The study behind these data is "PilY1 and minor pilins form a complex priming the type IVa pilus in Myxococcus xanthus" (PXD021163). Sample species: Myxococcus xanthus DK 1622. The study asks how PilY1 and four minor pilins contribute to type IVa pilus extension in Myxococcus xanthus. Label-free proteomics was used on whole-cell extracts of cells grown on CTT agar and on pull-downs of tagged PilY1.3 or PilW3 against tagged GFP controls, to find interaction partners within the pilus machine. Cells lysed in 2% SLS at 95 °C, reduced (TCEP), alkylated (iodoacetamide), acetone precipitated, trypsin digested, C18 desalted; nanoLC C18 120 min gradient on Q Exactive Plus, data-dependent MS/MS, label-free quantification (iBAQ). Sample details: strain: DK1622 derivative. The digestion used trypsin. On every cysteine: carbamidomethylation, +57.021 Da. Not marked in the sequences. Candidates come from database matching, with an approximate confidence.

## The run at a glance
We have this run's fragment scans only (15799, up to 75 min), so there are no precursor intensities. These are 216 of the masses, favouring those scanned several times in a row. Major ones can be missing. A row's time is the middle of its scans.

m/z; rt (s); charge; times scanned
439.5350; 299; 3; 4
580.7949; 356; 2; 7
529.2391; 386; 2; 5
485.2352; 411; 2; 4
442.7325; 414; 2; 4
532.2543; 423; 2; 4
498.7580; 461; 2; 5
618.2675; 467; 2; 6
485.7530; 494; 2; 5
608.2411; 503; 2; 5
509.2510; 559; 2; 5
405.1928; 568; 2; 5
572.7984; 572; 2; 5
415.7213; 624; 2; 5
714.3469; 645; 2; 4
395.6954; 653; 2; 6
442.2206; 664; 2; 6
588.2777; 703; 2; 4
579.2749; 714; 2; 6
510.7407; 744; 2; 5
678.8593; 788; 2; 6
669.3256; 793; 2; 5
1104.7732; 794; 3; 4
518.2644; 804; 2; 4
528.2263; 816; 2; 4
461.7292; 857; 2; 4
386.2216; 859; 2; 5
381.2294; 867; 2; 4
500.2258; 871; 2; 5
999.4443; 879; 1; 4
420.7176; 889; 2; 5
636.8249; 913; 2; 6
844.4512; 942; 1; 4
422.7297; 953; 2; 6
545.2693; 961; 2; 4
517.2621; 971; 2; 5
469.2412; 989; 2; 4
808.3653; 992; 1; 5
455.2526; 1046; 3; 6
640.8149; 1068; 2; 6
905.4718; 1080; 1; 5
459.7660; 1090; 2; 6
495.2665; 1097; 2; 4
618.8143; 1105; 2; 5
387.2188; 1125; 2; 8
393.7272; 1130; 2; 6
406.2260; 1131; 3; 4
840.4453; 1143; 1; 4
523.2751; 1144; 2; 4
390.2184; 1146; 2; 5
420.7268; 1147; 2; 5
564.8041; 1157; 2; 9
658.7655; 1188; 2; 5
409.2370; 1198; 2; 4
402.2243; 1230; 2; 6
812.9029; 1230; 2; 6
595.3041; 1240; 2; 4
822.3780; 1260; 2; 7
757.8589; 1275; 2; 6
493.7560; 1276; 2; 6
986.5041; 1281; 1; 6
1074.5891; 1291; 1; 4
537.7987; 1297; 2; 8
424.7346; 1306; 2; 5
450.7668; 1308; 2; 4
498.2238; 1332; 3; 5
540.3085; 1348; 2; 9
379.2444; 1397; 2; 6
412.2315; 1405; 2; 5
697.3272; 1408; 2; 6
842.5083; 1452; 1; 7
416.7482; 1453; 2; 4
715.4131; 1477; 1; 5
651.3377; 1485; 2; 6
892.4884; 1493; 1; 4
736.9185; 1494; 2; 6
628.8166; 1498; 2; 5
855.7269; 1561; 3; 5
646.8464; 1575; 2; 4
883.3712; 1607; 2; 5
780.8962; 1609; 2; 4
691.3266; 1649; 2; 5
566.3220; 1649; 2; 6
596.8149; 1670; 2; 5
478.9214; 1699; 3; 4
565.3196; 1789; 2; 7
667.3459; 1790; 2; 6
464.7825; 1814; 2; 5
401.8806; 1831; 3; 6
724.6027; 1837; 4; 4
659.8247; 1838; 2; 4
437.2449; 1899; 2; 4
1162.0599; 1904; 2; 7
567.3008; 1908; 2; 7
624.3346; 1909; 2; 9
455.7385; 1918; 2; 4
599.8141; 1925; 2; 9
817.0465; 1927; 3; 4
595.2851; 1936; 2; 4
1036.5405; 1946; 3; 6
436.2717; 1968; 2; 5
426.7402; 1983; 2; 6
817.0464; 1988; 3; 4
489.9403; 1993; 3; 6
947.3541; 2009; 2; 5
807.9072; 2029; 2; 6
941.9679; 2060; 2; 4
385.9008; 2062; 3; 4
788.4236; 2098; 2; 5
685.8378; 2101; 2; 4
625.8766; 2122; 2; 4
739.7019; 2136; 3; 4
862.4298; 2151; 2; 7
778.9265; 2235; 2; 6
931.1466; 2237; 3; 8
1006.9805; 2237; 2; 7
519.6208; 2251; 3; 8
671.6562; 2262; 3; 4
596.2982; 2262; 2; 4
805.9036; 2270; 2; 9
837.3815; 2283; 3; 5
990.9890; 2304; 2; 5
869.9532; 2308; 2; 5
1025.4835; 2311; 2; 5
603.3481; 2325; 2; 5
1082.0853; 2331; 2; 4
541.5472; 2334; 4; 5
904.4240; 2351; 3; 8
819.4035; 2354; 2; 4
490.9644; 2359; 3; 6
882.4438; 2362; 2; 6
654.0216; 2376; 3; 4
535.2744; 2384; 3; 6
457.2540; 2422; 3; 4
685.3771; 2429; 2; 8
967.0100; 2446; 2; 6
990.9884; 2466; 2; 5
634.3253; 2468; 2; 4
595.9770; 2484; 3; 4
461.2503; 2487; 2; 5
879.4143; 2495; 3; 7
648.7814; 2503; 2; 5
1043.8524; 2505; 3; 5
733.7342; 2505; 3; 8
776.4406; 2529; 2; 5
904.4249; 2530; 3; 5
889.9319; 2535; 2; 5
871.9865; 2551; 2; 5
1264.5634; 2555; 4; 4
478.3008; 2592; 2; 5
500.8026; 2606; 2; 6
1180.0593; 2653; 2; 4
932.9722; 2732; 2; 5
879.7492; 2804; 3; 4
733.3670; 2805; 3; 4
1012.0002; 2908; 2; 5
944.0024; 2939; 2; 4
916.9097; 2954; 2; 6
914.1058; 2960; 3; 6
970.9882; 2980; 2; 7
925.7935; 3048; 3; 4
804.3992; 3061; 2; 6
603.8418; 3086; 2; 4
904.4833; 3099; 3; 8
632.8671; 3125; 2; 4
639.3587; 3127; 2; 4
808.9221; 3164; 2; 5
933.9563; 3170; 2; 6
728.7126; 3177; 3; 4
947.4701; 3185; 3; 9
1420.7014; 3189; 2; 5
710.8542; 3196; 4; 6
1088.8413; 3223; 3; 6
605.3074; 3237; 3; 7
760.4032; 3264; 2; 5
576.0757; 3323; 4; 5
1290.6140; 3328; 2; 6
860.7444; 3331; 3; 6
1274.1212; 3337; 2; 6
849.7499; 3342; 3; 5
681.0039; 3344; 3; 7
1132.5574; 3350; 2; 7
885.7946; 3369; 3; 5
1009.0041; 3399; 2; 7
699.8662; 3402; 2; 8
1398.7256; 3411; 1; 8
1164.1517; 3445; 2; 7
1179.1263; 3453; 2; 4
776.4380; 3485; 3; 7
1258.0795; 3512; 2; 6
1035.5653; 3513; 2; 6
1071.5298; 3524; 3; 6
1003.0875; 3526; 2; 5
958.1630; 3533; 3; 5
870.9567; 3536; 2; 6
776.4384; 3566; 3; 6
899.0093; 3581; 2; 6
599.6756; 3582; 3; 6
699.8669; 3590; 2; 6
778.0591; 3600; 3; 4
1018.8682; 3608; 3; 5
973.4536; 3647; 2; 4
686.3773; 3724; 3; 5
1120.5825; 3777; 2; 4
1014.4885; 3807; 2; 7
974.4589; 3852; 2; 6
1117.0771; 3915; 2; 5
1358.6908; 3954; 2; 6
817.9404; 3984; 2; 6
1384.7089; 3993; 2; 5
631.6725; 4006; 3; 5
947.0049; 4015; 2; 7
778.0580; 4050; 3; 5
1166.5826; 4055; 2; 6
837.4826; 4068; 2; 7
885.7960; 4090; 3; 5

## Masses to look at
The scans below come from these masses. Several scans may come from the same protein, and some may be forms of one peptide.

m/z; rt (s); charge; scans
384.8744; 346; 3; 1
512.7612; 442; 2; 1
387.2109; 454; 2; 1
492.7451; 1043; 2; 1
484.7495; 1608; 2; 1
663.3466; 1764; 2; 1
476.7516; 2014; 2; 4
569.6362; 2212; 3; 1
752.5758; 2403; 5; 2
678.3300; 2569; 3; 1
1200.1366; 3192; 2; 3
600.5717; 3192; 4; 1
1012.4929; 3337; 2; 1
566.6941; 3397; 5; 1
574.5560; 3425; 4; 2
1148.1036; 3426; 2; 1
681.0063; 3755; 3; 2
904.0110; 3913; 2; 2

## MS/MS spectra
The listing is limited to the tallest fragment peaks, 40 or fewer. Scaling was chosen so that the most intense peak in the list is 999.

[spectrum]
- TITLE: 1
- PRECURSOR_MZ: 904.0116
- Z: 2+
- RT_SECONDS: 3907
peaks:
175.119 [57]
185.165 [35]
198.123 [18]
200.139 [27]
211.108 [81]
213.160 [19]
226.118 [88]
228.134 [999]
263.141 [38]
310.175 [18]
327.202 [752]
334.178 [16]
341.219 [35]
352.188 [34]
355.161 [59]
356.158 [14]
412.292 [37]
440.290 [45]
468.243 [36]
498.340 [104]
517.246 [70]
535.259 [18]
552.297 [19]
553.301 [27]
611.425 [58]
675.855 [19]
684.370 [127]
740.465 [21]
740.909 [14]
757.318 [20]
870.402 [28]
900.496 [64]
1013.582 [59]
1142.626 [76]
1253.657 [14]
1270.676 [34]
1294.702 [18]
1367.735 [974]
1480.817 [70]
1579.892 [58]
Candidate peptides:
- VQVIPQELCELPLLR [0.99]
Protein: Cyclic nucleotide-binding domain protein (MXAN_6248, Q1CYZ6)
Annotation:
- y1, 175.12
- y4, 498.34
- y5, 611.43
- y6, 740.47
- y7, 900.50
- y8, 1013.58
- y9, 1142.63
- y10, 1270.68
- y11, 1367.74
- y11^2+, 684.37
- y12, 1480.82
- y12^2+, 740.91
- y13, 1579.89
- b2, 228.13
- b3, 327.20
- b4, 440.29
- y10-17, 1253.66
- y11-17^2+, 675.86
- b2-17, 211.11
- b3-17, 310.18
- a2, 200.14
- a4, 412.29
- int. VI-28, 185.17
- int. PQ-28, 198.12
- int. VI, 213.16
- int. PQ, 226.12
- int. QVI, 341.22
- int. PQE, 355.16
- int. IPQE, 468.24
- int. PQELCE, 757.32

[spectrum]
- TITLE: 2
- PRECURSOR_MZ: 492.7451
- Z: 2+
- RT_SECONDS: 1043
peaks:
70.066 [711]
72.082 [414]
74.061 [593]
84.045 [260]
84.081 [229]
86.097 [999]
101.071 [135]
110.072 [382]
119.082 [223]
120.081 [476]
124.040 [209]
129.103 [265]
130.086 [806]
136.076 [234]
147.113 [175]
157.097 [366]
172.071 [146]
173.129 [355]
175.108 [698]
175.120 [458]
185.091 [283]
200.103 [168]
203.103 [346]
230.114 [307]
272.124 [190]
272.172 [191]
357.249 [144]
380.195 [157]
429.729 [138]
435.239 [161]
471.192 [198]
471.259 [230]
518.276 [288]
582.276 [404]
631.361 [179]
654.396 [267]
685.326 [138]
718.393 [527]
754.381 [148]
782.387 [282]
Candidate peptides:
- TTSIM[Oxidation]LM[Oxidation]R [0.99]
Protein: Cyclic nucleotide-binding domain protein (MXAN_6248, Q1CYZ6)
Annotation:
- y1, 175.12
- y3, 435.24
- y4, 582.28
- y6, 782.39
- b2, 203.10
- y4-64, 518.28
- y5-64, 631.36
- y6-64, 718.39
- b2-18, 185.09
- b3-18, 272.12
- a1, 74.06
- a2, 175.11
- immonium L/I, 86.10

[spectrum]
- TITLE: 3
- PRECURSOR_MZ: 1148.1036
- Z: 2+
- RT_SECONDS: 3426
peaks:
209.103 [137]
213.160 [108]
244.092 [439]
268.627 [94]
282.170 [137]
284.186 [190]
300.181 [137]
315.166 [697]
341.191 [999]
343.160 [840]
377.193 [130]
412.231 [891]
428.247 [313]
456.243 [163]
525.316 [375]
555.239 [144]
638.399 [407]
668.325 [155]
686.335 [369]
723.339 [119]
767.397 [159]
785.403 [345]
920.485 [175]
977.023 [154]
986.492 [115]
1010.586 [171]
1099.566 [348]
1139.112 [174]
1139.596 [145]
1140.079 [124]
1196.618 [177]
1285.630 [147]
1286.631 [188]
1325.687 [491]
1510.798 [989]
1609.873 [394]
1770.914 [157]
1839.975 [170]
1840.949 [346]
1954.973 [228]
Candidate peptides:
- AGDVITEVGKEADCIVLIAHGK [0.99]
Protein: Cyclic nucleotide-binding domain protein (MXAN_6248, Q1CYZ6)
Annotation:
- y3, 341.19
- y4, 412.23
- y5, 525.32
- y6, 638.40
- y9, 1010.59
- y12, 1325.69
- y14, 1510.80
- y15, 1609.87
- y17, 1839.98
- y17^2+, 920.49
- y18^2+, 977.02
- b3, 244.09
- b4, 343.16
- b5, 456.24
- b7, 686.34
- b8, 785.40
- b11, 1099.57
- b13, 1285.63
- b14^2+, 723.34
- b17, 1770.91
- b7-18, 668.33
- b8-18, 767.40
- a4, 315.17
- a5, 428.25
- precursor-18^2+, 1139.11
- precursor-17^2+, 1139.60
- int. AH, 209.10
- int. VI, 213.16
- b13 iso1, 1286.63

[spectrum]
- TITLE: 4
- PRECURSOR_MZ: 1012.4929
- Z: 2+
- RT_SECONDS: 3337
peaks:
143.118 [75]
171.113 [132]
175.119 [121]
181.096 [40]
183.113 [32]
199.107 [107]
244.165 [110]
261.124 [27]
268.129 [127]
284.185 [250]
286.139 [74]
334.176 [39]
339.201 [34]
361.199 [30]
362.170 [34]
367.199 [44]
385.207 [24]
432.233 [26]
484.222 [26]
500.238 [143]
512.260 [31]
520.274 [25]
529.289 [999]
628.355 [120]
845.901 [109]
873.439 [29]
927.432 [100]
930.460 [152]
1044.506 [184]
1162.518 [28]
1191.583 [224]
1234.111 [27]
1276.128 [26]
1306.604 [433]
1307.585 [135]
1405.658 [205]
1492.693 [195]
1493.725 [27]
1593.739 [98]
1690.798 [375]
Candidate peptides:
- GIYPTSVDFNGNMVPAWR [0.99]
Protein: Cyclic nucleotide-binding domain protein (MXAN_6248, Q1CYZ6)
Annotation:
- y1, 175.12
- y2, 361.20
- y3, 432.23
- y4, 529.29
- y5, 628.36
- y7, 873.44
- y8, 930.46
- y9, 1044.51
- y10, 1191.58
- y11, 1306.60
- y12, 1405.66
- y13, 1492.69
- y14, 1593.74
- y15, 1690.80
- y15^2+, 845.90
- y16^2+, 927.43
- b2, 171.11
- b3, 334.18
- y4-17, 512.26
- a2, 143.12
- int. PT-18, 181.10
- int. PT, 199.11
- int. YP, 261.12
- int. PTS-18, 268.13
- int. PTS, 286.14
- int. YPT, 362.17
- int. PTSV, 385.21

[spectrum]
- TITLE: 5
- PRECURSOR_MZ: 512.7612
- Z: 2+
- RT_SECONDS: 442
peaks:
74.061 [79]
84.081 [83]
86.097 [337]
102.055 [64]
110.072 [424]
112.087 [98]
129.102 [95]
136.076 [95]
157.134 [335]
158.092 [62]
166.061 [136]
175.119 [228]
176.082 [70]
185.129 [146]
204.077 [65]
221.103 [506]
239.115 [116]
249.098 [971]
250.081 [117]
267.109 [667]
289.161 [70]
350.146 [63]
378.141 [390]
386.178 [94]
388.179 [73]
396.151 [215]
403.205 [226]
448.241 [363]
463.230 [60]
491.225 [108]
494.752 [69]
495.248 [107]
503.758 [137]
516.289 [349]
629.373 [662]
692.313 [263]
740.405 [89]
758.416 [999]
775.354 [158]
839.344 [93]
Candidate peptides:
- EHELINNR [0.99]
Protein: Cyclic nucleotide-binding domain protein (MXAN_6248, Q1CYZ6)
Annotation:
- y1, 175.12
- y2, 289.16
- y3, 403.21
- y4, 516.29
- y5, 629.37
- y6, 758.42
- y7^2+, 448.24
- b2, 267.11
- b3, 396.15
- y1-17, 158.09
- y3-17, 386.18
- y6-18, 740.41
- b2-18, 249.10
- b3-18, 378.14
- b4-18, 491.23
- a1, 102.06
- a2, 239.12
- precursor-18^2+, 503.76
- immonium L/I, 86.10
- immonium H, 110.07
- immonium R-17, 112.09

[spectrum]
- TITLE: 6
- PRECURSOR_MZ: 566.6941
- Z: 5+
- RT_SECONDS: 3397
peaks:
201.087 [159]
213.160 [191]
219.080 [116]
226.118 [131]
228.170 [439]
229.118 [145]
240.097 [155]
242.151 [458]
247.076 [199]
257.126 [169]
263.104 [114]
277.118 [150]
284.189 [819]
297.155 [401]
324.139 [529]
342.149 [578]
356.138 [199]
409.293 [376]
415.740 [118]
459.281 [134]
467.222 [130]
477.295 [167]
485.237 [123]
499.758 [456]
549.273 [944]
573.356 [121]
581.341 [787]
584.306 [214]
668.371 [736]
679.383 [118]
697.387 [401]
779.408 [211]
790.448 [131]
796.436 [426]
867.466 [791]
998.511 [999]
Candidate peptides:
- AATASTVLVLQQSDFEAVMAQSPSLHK [0.60]
Protein: Cyclic nucleotide-binding domain protein (MXAN_6248, Q1CYZ6), if the peptide is right
Annotation:
- y5, 581.34
- y6, 668.37
- y7, 796.44
- y8, 867.47
- y9, 998.51
- y9^2+, 499.76
- y7-17, 779.41
- b3-18, 226.12
- b4-18, 297.16
- b6-18, 485.24
- b7-18, 584.31
- b8-18, 697.39
- int. EA, 201.09
- int. VL, 213.16
- int. LQ, 242.15
- int. QQ, 257.13
- int. DF, 263.10
- int. FE, 277.12

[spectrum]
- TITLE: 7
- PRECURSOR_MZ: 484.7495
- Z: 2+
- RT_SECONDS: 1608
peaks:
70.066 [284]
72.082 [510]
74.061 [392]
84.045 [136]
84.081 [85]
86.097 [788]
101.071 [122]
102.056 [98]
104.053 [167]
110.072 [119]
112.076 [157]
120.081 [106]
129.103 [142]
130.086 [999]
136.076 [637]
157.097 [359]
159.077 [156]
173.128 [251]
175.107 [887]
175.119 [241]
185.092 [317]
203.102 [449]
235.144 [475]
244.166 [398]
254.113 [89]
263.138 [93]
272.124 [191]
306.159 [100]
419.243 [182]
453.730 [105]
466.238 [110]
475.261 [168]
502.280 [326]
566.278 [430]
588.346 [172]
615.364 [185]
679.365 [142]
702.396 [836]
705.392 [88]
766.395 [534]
Compared with scan 2, this peptide measures about 15.99 Da lighter. The peaks in common include scan 2's b2 and y1. Moved by the same mass: that scan's y3 to 419.24, y4 to 566.28, y6 to 766.40.
Candidate peptides:
- TTSIM[Oxidation]LMR [0.98]
Protein: Cyclic nucleotide-binding domain protein (MXAN_6248, Q1CYZ6)
Annotation:
- y1, 175.12
- y2, 306.16
- y3, 419.24
- y4, 566.28
- y5, 679.37
- y6, 766.40
- b2, 203.10
- y4-64, 502.28
- y5-64, 615.36
- y6-64, 702.40
- b2-18, 185.09
- b3-18, 272.12
- a1, 74.06
- a2, 175.11
- immonium L/I, 86.10
- immonium M, 104.05

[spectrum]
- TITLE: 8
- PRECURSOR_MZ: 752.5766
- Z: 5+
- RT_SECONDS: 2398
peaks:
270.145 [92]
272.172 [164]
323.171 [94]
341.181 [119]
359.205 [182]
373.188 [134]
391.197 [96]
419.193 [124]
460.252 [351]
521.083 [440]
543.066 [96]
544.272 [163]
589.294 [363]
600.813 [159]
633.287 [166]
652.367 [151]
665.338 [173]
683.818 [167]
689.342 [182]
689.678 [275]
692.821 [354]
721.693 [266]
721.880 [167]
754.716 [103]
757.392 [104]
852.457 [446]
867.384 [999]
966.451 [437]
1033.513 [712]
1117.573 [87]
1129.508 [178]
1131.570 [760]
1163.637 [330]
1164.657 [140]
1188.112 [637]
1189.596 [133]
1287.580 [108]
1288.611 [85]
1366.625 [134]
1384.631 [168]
Candidate peptides:
- KKQDTTGQAEIELAAGHTGEPVLPGTYVDYETSPR [0.99]
Protein: Cyclic nucleotide-binding domain protein (MXAN_6248, Q1CYZ6)
Annotation:
- y2, 272.17
- y3, 359.21
- y4, 460.25
- y5, 589.29
- y7, 867.38
- y8, 966.45
- y9, 1129.51
- y11, 1287.58
- y12, 1384.63
- y12^2+, 692.82
- b10^2+, 544.27
- b11^2+, 600.81
- b12^2+, 665.34
- b13^2+, 721.88
- b14^2+, 757.39
- b20^2+, 1033.51
- b20^3+, 689.34
- b21^3+, 721.69
- b22^2+, 1131.57
- b22^3+, 754.72
- b23^2+, 1188.11
- y12-18, 1366.63
- y12-18^2+, 683.82
- int. PGTY, 419.19
- int. PGTYVD, 633.29
- b20^3+ iso1, 689.68

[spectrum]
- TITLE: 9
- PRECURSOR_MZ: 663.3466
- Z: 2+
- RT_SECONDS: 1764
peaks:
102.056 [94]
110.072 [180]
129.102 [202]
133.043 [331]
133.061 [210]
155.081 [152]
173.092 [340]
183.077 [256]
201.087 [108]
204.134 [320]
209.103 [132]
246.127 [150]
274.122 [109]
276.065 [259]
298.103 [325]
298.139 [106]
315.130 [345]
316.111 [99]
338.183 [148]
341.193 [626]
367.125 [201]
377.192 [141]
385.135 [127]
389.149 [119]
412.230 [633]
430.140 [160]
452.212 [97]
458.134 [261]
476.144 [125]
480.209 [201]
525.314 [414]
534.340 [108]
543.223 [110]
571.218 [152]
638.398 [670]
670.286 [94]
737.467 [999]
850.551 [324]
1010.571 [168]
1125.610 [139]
Relative to scan 3, the neutral mass is about 969.51 Da lighter. Recurring here: scan 3's y3, y4, y5 and y6. Shifted by that mass: that scan's b13 to 316.11 (b3 here).
Candidate peptides:
- EADCIVLIAHGK [0.99]
Protein: Cyclic nucleotide-binding domain protein (MXAN_6248, Q1CYZ6)
Annotation:
- y2, 204.13
- y3, 341.19
- y4, 412.23
- y5, 525.31
- y6, 638.40
- y7, 737.47
- y8, 850.55
- y10, 1125.61
- b2, 201.09
- b3, 316.11
- b4, 476.14
- y1-18, 129.10
- b2-18, 183.08
- b3-18, 298.10
- b4-18, 458.13
- b5-18, 571.22
- b6-18, 670.29
- a1, 102.06
- a2, 173.09
- int. AH, 209.10
- int. CI-28, 246.13
- int. CI, 274.12
- int. DC, 276.07
- int. DCI, 389.15
- immonium H, 110.07
- immonium C(cam), 133.04

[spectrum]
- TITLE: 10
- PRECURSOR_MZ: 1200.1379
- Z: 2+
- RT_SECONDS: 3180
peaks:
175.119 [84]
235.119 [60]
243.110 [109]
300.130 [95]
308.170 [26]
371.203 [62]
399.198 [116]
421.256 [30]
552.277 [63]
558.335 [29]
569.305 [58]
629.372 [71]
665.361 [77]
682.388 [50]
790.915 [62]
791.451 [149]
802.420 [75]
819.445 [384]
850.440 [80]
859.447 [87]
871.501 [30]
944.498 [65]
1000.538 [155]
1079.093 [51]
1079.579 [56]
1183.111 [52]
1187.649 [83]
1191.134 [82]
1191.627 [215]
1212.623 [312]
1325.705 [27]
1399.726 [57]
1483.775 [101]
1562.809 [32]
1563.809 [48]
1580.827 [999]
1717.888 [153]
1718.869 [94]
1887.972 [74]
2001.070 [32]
Candidate peptides:
- NQGVIGLHPGTIPDEIEAGLNVR [0.99]
Protein: Cyclic nucleotide-binding domain protein (MXAN_6248, Q1CYZ6)
Annotation:
- y1, 175.12
- y5, 558.34
- y6, 629.37
- y8, 871.50
- y9, 1000.54
- y11, 1212.62
- y12, 1325.71
- y14, 1483.78
- y15, 1580.83
- y15^2+, 790.92
- y16, 1717.89
- y16^2+, 859.45
- y18, 1887.97
- y18^2+, 944.50
- y19, 2001.07
- y21^2+, 1079.09
- b2, 243.11
- b3, 300.13
- b4, 399.20
- b6, 569.31
- b7, 682.39
- b8, 819.45
- b12, 1187.65
- b14, 1399.73
- y3-17, 371.20
- y15-18, 1562.81
- y15-17, 1563.81
- y16-18^2+, 850.44
- b6-17, 552.28
- b7-17, 665.36
- b8-17, 802.42
- a8, 791.45
- precursor-18^2+, 1191.13
- precursor-17^2+, 1191.63
- int. HP, 235.12
- int. GLH, 308.17
- int. IGLH, 421.26

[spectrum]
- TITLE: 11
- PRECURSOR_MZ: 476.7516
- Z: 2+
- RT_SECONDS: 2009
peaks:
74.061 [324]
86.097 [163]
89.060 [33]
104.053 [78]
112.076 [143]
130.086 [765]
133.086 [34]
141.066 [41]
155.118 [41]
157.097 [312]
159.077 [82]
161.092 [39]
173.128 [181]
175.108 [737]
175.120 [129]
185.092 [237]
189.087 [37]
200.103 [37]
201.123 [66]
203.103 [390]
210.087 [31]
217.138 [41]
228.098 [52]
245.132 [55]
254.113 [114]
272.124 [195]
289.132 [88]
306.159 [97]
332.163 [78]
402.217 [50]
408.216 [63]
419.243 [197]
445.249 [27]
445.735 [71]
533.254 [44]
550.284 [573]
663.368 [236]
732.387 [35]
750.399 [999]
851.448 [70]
Against scan 7, this peptide measures about 16.00 Da lighter. The peaks in common include scan 7's b2, y1, y2 and y3. Moved by the same mass: that scan's y4 to 550.28, y5 to 663.37, y6 to 750.40.
Candidate peptides:
- TTSIMLMR [0.99]
Protein: Cyclic nucleotide-binding domain protein (MXAN_6248, Q1CYZ6)
Annotation:
- y1, 175.12
- y2, 306.16
- y3, 419.24
- y4, 550.28
- y5, 663.37
- y6, 750.40
- y7, 851.45
- b2, 203.10
- y2-17, 289.13
- y3-17, 402.22
- y4-17, 533.25
- y6-18, 732.39
- b2-18, 185.09
- b3-18, 272.12
- a1, 74.06
- a2, 175.11
- int. TS-28, 161.09
- int. SI-28, 173.13
- int. TS, 189.09
- int. SI, 201.12
- int. IM-28, 217.14
- int. IM, 245.13
- int. SIM, 332.16
- int. SIML, 445.25
- immonium L/I, 86.10
- immonium M, 104.05

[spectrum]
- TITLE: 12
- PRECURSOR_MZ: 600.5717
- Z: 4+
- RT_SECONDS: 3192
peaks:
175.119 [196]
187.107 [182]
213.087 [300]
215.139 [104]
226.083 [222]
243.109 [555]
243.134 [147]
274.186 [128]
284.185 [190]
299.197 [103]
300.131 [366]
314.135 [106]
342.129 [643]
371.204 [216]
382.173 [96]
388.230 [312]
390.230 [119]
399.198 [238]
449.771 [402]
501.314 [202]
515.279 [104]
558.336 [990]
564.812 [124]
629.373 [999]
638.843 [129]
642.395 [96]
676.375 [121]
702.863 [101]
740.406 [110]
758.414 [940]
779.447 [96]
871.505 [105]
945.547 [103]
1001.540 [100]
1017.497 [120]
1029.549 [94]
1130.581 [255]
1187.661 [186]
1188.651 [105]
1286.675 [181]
The same neutral mass as scan 10, in a different charge state and at about the same time. Shared peaks include that scan's b2, b3, b4, b12, y1, y5, y6 and y8.
Candidate peptides:
- NQGVIGLHPGTIPDEIEAGLNVR [0.99]
Protein: Cyclic nucleotide-binding domain protein (MXAN_6248, Q1CYZ6)
Annotation:
- y1, 175.12
- y2, 274.19
- y3, 388.23
- y4, 501.31
- y5, 558.34
- y6, 629.37
- y7, 758.41
- y8, 871.51
- b2, 243.11
- b3, 300.13
- b4, 399.20
- b12, 1187.66
- y3-17, 371.20
- y7-18, 740.41
- b2-17, 226.08
- b4-17, 382.17
- int. PD, 213.09
- int. TI, 215.14
- int. EI, 243.13
- int. PDE, 342.13

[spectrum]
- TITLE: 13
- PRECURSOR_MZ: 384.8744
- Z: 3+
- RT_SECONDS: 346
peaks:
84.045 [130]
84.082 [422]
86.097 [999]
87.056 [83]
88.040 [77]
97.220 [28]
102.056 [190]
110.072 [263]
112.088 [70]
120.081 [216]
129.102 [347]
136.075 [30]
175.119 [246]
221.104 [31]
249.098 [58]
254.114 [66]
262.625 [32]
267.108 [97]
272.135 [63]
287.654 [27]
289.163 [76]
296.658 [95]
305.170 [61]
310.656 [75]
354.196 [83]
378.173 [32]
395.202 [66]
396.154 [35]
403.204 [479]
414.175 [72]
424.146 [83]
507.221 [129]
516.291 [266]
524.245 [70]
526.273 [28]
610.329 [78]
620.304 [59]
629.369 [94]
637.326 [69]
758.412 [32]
Against scan 5, this peptide measures about 128.09 Da heavier. Shared peaks include that scan's y1, y2, y3, y4, y5 and y6. Moved by the same mass: scan 5's b2 to 395.20 (b3 here), b3 to 524.25 (b4 here).
Candidate peptides:
- KEHELINNR [0.99]
Protein: Cyclic nucleotide-binding domain protein (MXAN_6248, Q1CYZ6)
Annotation:
- y1, 175.12
- y2, 289.16
- y3, 403.20
- y4, 516.29
- y5, 629.37
- y6, 758.41
- b3, 395.20
- b4, 524.25
- b4^2+, 262.63
- b5, 637.33
- y2-17, 272.14
- b3-17, 378.17
- b4-17, 507.22
- b4-17^2+, 254.11
- b5-17, 620.30
- b5-17^2+, 310.66
- int. EH-18, 249.10
- int. EH, 267.11
- immonium E-18, 84.05
- immonium K-17, 84.08
- immonium L/I, 86.10
- immonium N, 87.06
- immonium E, 102.06
- immonium H, 110.07
- immonium R-17, 112.09

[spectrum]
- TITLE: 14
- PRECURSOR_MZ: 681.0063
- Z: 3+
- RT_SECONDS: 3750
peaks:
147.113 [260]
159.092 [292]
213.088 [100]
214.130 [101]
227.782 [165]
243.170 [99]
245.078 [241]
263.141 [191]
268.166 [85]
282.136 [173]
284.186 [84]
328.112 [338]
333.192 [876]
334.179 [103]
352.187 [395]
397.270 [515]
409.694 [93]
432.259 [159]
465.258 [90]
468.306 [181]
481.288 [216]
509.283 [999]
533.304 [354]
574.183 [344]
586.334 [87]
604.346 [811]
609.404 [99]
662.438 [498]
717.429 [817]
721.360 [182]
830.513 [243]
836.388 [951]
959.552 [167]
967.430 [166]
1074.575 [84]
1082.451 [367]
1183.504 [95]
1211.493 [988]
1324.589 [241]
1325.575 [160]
Candidate peptides:
- RGPPTPDDMDELLATVWK [0.99]
Protein: Cyclic nucleotide-binding domain protein (MXAN_6248, Q1CYZ6)
Annotation:
- y1, 147.11
- y2, 333.19
- y3, 432.26
- y4, 533.30
- y5, 604.35
- y6, 717.43
- y7, 830.51
- y8, 959.55
- y9, 1074.58
- b2, 214.13
- b5, 509.28
- b7, 721.36
- b8, 836.39
- b9, 967.43
- b10, 1082.45
- b11, 1211.49
- b12, 1324.59
- y5-18, 586.33
- b8-18^2+, 409.69
- a5, 481.29
- a11, 1183.50
- int. PD, 213.09
- int. DE, 245.08
- int. PDD, 328.11
- int. PDDMD, 574.18
- immonium W, 159.09

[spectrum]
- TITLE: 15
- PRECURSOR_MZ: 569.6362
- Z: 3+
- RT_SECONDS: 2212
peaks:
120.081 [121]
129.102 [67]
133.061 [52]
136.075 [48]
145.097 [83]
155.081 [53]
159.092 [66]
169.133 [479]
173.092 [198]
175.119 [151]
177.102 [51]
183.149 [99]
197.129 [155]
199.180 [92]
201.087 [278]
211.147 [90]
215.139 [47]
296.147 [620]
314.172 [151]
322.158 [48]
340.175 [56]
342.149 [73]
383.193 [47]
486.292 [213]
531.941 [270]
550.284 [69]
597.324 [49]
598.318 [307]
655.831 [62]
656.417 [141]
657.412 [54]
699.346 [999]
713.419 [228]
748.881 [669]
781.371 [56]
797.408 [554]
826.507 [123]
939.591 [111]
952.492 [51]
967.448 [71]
Candidate peptides:
- IPVSDSRTTSIMLMR [0.99]
Protein: Cyclic nucleotide-binding domain protein (MXAN_6248, Q1CYZ6)
Annotation:
- y1, 175.12
- y4, 550.28
- y8, 952.49
- y10^2+, 598.32
- y11^2+, 655.83
- y12^2+, 699.35
- y13^2+, 748.88
- y14^2+, 797.41
- y14^3+, 531.94
- b2, 211.15
- a2, 183.15
- int. PV-28, 169.13
- int. PV, 197.13

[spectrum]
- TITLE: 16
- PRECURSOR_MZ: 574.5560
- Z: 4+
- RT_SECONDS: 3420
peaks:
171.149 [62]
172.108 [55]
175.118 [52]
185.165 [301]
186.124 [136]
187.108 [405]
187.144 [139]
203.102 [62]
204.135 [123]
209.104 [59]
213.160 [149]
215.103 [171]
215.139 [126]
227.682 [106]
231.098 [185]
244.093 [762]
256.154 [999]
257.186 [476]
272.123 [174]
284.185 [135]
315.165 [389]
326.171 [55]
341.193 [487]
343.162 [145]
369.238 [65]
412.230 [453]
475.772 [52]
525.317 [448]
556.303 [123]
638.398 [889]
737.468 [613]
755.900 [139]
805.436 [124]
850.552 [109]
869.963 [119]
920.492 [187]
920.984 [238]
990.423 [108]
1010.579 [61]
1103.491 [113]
Same neutral mass as scan 3, in a different charge state and at about the same time. Shared peaks include scan 3's b3, b4, y3, y4, y5, y6, y9 and y17^2+.
Candidate peptides:
- AGDVITEVGKEADCIVLIAHGK [0.99]
Protein: Cyclic nucleotide-binding domain protein (MXAN_6248, Q1CYZ6)
Annotation:
- y2, 204.14
- y3, 341.19
- y4, 412.23
- y5, 525.32
- y6, 638.40
- y7, 737.47
- y7^2+, 369.24
- y8, 850.55
- y8^3+, 284.19
- y9, 1010.58
- y14^2+, 755.90
- y15^2+, 805.44
- y16^2+, 869.96
- y17^2+, 920.49
- b3, 244.09
- b4, 343.16
- y2-18, 186.12
- y2-17, 187.11
- a4, 315.17
- int. VI-28, 185.17
- int. IT-28, 187.14
- int. TE-28, 203.10
- int. AH, 209.10
- int. VI, 213.16
- int. DV, 215.10
- int. IT, 215.14
- int. TE, 231.10
- int. GDV, 272.12

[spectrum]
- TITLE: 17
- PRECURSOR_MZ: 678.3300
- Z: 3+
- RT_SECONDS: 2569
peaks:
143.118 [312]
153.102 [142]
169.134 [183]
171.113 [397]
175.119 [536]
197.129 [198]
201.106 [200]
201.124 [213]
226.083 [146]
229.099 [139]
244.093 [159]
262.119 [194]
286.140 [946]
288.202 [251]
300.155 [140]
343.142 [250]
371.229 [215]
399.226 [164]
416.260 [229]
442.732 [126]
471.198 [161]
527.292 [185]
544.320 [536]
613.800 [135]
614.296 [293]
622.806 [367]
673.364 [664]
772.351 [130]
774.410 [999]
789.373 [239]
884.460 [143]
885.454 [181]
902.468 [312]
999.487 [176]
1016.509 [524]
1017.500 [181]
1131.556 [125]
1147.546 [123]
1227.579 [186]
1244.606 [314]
Candidate peptides:
- VADLFNEPMNQTEQQLR [0.99]
Protein: Cyclic nucleotide-binding domain protein (MXAN_6248, Q1CYZ6)
Annotation:
- y1, 175.12
- y2, 288.20
- y3, 416.26
- y4, 544.32
- y5, 673.36
- y6, 774.41
- y7, 902.47
- y8, 1016.51
- y9, 1147.55
- y10, 1244.61
- y10^2+, 622.81
- b2, 171.11
- b3, 286.14
- b4, 399.23
- b7, 789.37
- y4-17, 527.29
- y7-18, 884.46
- y7-18^2+, 442.73
- y8-17, 999.49
- y10-17, 1227.58
- y10-18^2+, 613.80
- y10-17^2+, 614.30
- b2-18, 153.10
- b7-17, 772.35
- a2, 143.12
- a4, 371.23
- int. PM-28, 201.11
- int. NE-18, 226.08
- int. PM, 229.10
- int. NE, 244.09
- int. FN, 262.12
- int. ADL, 300.16
- int. PMN, 343.14
- int. PMNQ, 471.20

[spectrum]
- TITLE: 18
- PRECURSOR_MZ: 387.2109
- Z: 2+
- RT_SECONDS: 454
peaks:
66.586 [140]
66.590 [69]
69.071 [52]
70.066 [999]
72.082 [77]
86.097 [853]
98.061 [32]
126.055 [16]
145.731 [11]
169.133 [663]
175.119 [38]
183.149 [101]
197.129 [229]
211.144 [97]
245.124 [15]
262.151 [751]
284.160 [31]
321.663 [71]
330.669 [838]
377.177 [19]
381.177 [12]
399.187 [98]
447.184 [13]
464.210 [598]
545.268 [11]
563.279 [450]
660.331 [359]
Compared with scan 15, the neutral mass is about 933.48 Da lighter. The peaks in common include that scan's b2 and y1. Moved by the same mass, divided by the ion's charge: scan 15's y14^2+ to 330.67 (y6^2+ here).
Candidate peptides:
- IPVSDSR [0.99]
Protein: Cyclic nucleotide-binding domain protein (MXAN_6248, Q1CYZ6)
Annotation:
- y1, 175.12
- y2, 262.15
- y3, 377.18
- y4, 464.21
- y5, 563.28
- y6, 660.33
- y6^2+, 330.67
- b2, 211.14
- y2-17, 245.12
- y4-17, 447.18
- y5-18, 545.27
- y6-18^2+, 321.66
- a2, 183.15
- int. PV-28, 169.13
- int. PV, 197.13
- int. PVS, 284.16
- int. PVSD, 399.19
- immonium P, 70.07
- immonium V, 72.08
- immonium L/I, 86.10

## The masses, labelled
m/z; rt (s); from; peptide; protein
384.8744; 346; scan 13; KEHELINNR; Cyclic nucleotide-binding domain protein (Q1CYZ6)
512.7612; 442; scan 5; EHELINNR; Cyclic nucleotide-binding domain protein (Q1CYZ6)
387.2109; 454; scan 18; IPVSDSR; Cyclic nucleotide-binding domain protein (Q1CYZ6)
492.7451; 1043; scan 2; TTSIM[Oxidation]LM[Oxidation]R; Cyclic nucleotide-binding domain protein (Q1CYZ6)
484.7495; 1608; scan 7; TTSIM[Oxidation]LMR; Cyclic nucleotide-binding domain protein (Q1CYZ6)
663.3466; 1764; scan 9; EADCIVLIAHGK; Cyclic nucleotide-binding domain protein (Q1CYZ6)
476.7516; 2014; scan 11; TTSIMLMR; Cyclic nucleotide-binding domain protein (Q1CYZ6)
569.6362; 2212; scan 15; IPVSDSRTTSIMLMR; Cyclic nucleotide-binding domain protein (Q1CYZ6)
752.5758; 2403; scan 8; KKQDTTGQAEIELAAGHTGEPVLPGTYVDYETSPR; Cyclic nucleotide-binding domain protein (Q1CYZ6)
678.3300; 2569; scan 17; VADLFNEPMNQTEQQLR; Cyclic nucleotide-binding domain protein (Q1CYZ6)
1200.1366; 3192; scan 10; NQGVIGLHPGTIPDEIEAGLNVR; Cyclic nucleotide-binding domain protein (Q1CYZ6)
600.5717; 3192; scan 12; NQGVIGLHPGTIPDEIEAGLNVR; Cyclic nucleotide-binding domain protein (Q1CYZ6)
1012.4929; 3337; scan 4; GIYPTSVDFNGNMVPAWR; Cyclic nucleotide-binding domain protein (Q1CYZ6)
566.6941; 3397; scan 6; AATASTVLVLQQSDFEAVMAQSPSLHK (uncertain); Cyclic nucleotide-binding domain protein (Q1CYZ6), if the peptide is right
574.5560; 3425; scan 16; AGDVITEVGKEADCIVLIAHGK; Cyclic nucleotide-binding domain protein (Q1CYZ6)
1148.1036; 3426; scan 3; AGDVITEVGKEADCIVLIAHGK; Cyclic nucleotide-binding domain protein (Q1CYZ6)
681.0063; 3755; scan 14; RGPPTPDDMDELLATVWK; Cyclic nucleotide-binding domain protein (Q1CYZ6)
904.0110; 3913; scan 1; VQVIPQELCELPLLR; Cyclic nucleotide-binding domain protein (Q1CYZ6)

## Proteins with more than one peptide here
- Scans 1, 2, 3, 4, 5, 7, 8, 9, 10, 11, 12, 13, 14, 15, 16, 17 and 18: 13 peptides of Cyclic nucleotide-binding domain protein (MXAN_6248, Q1CYZ6). These scans cover residues 82-96, 118-139, 218-252, 269-285, 295-303, 321-338, 361-378, 388-402 and 407-429 of its 469 residues. Scan 6 may belong here too.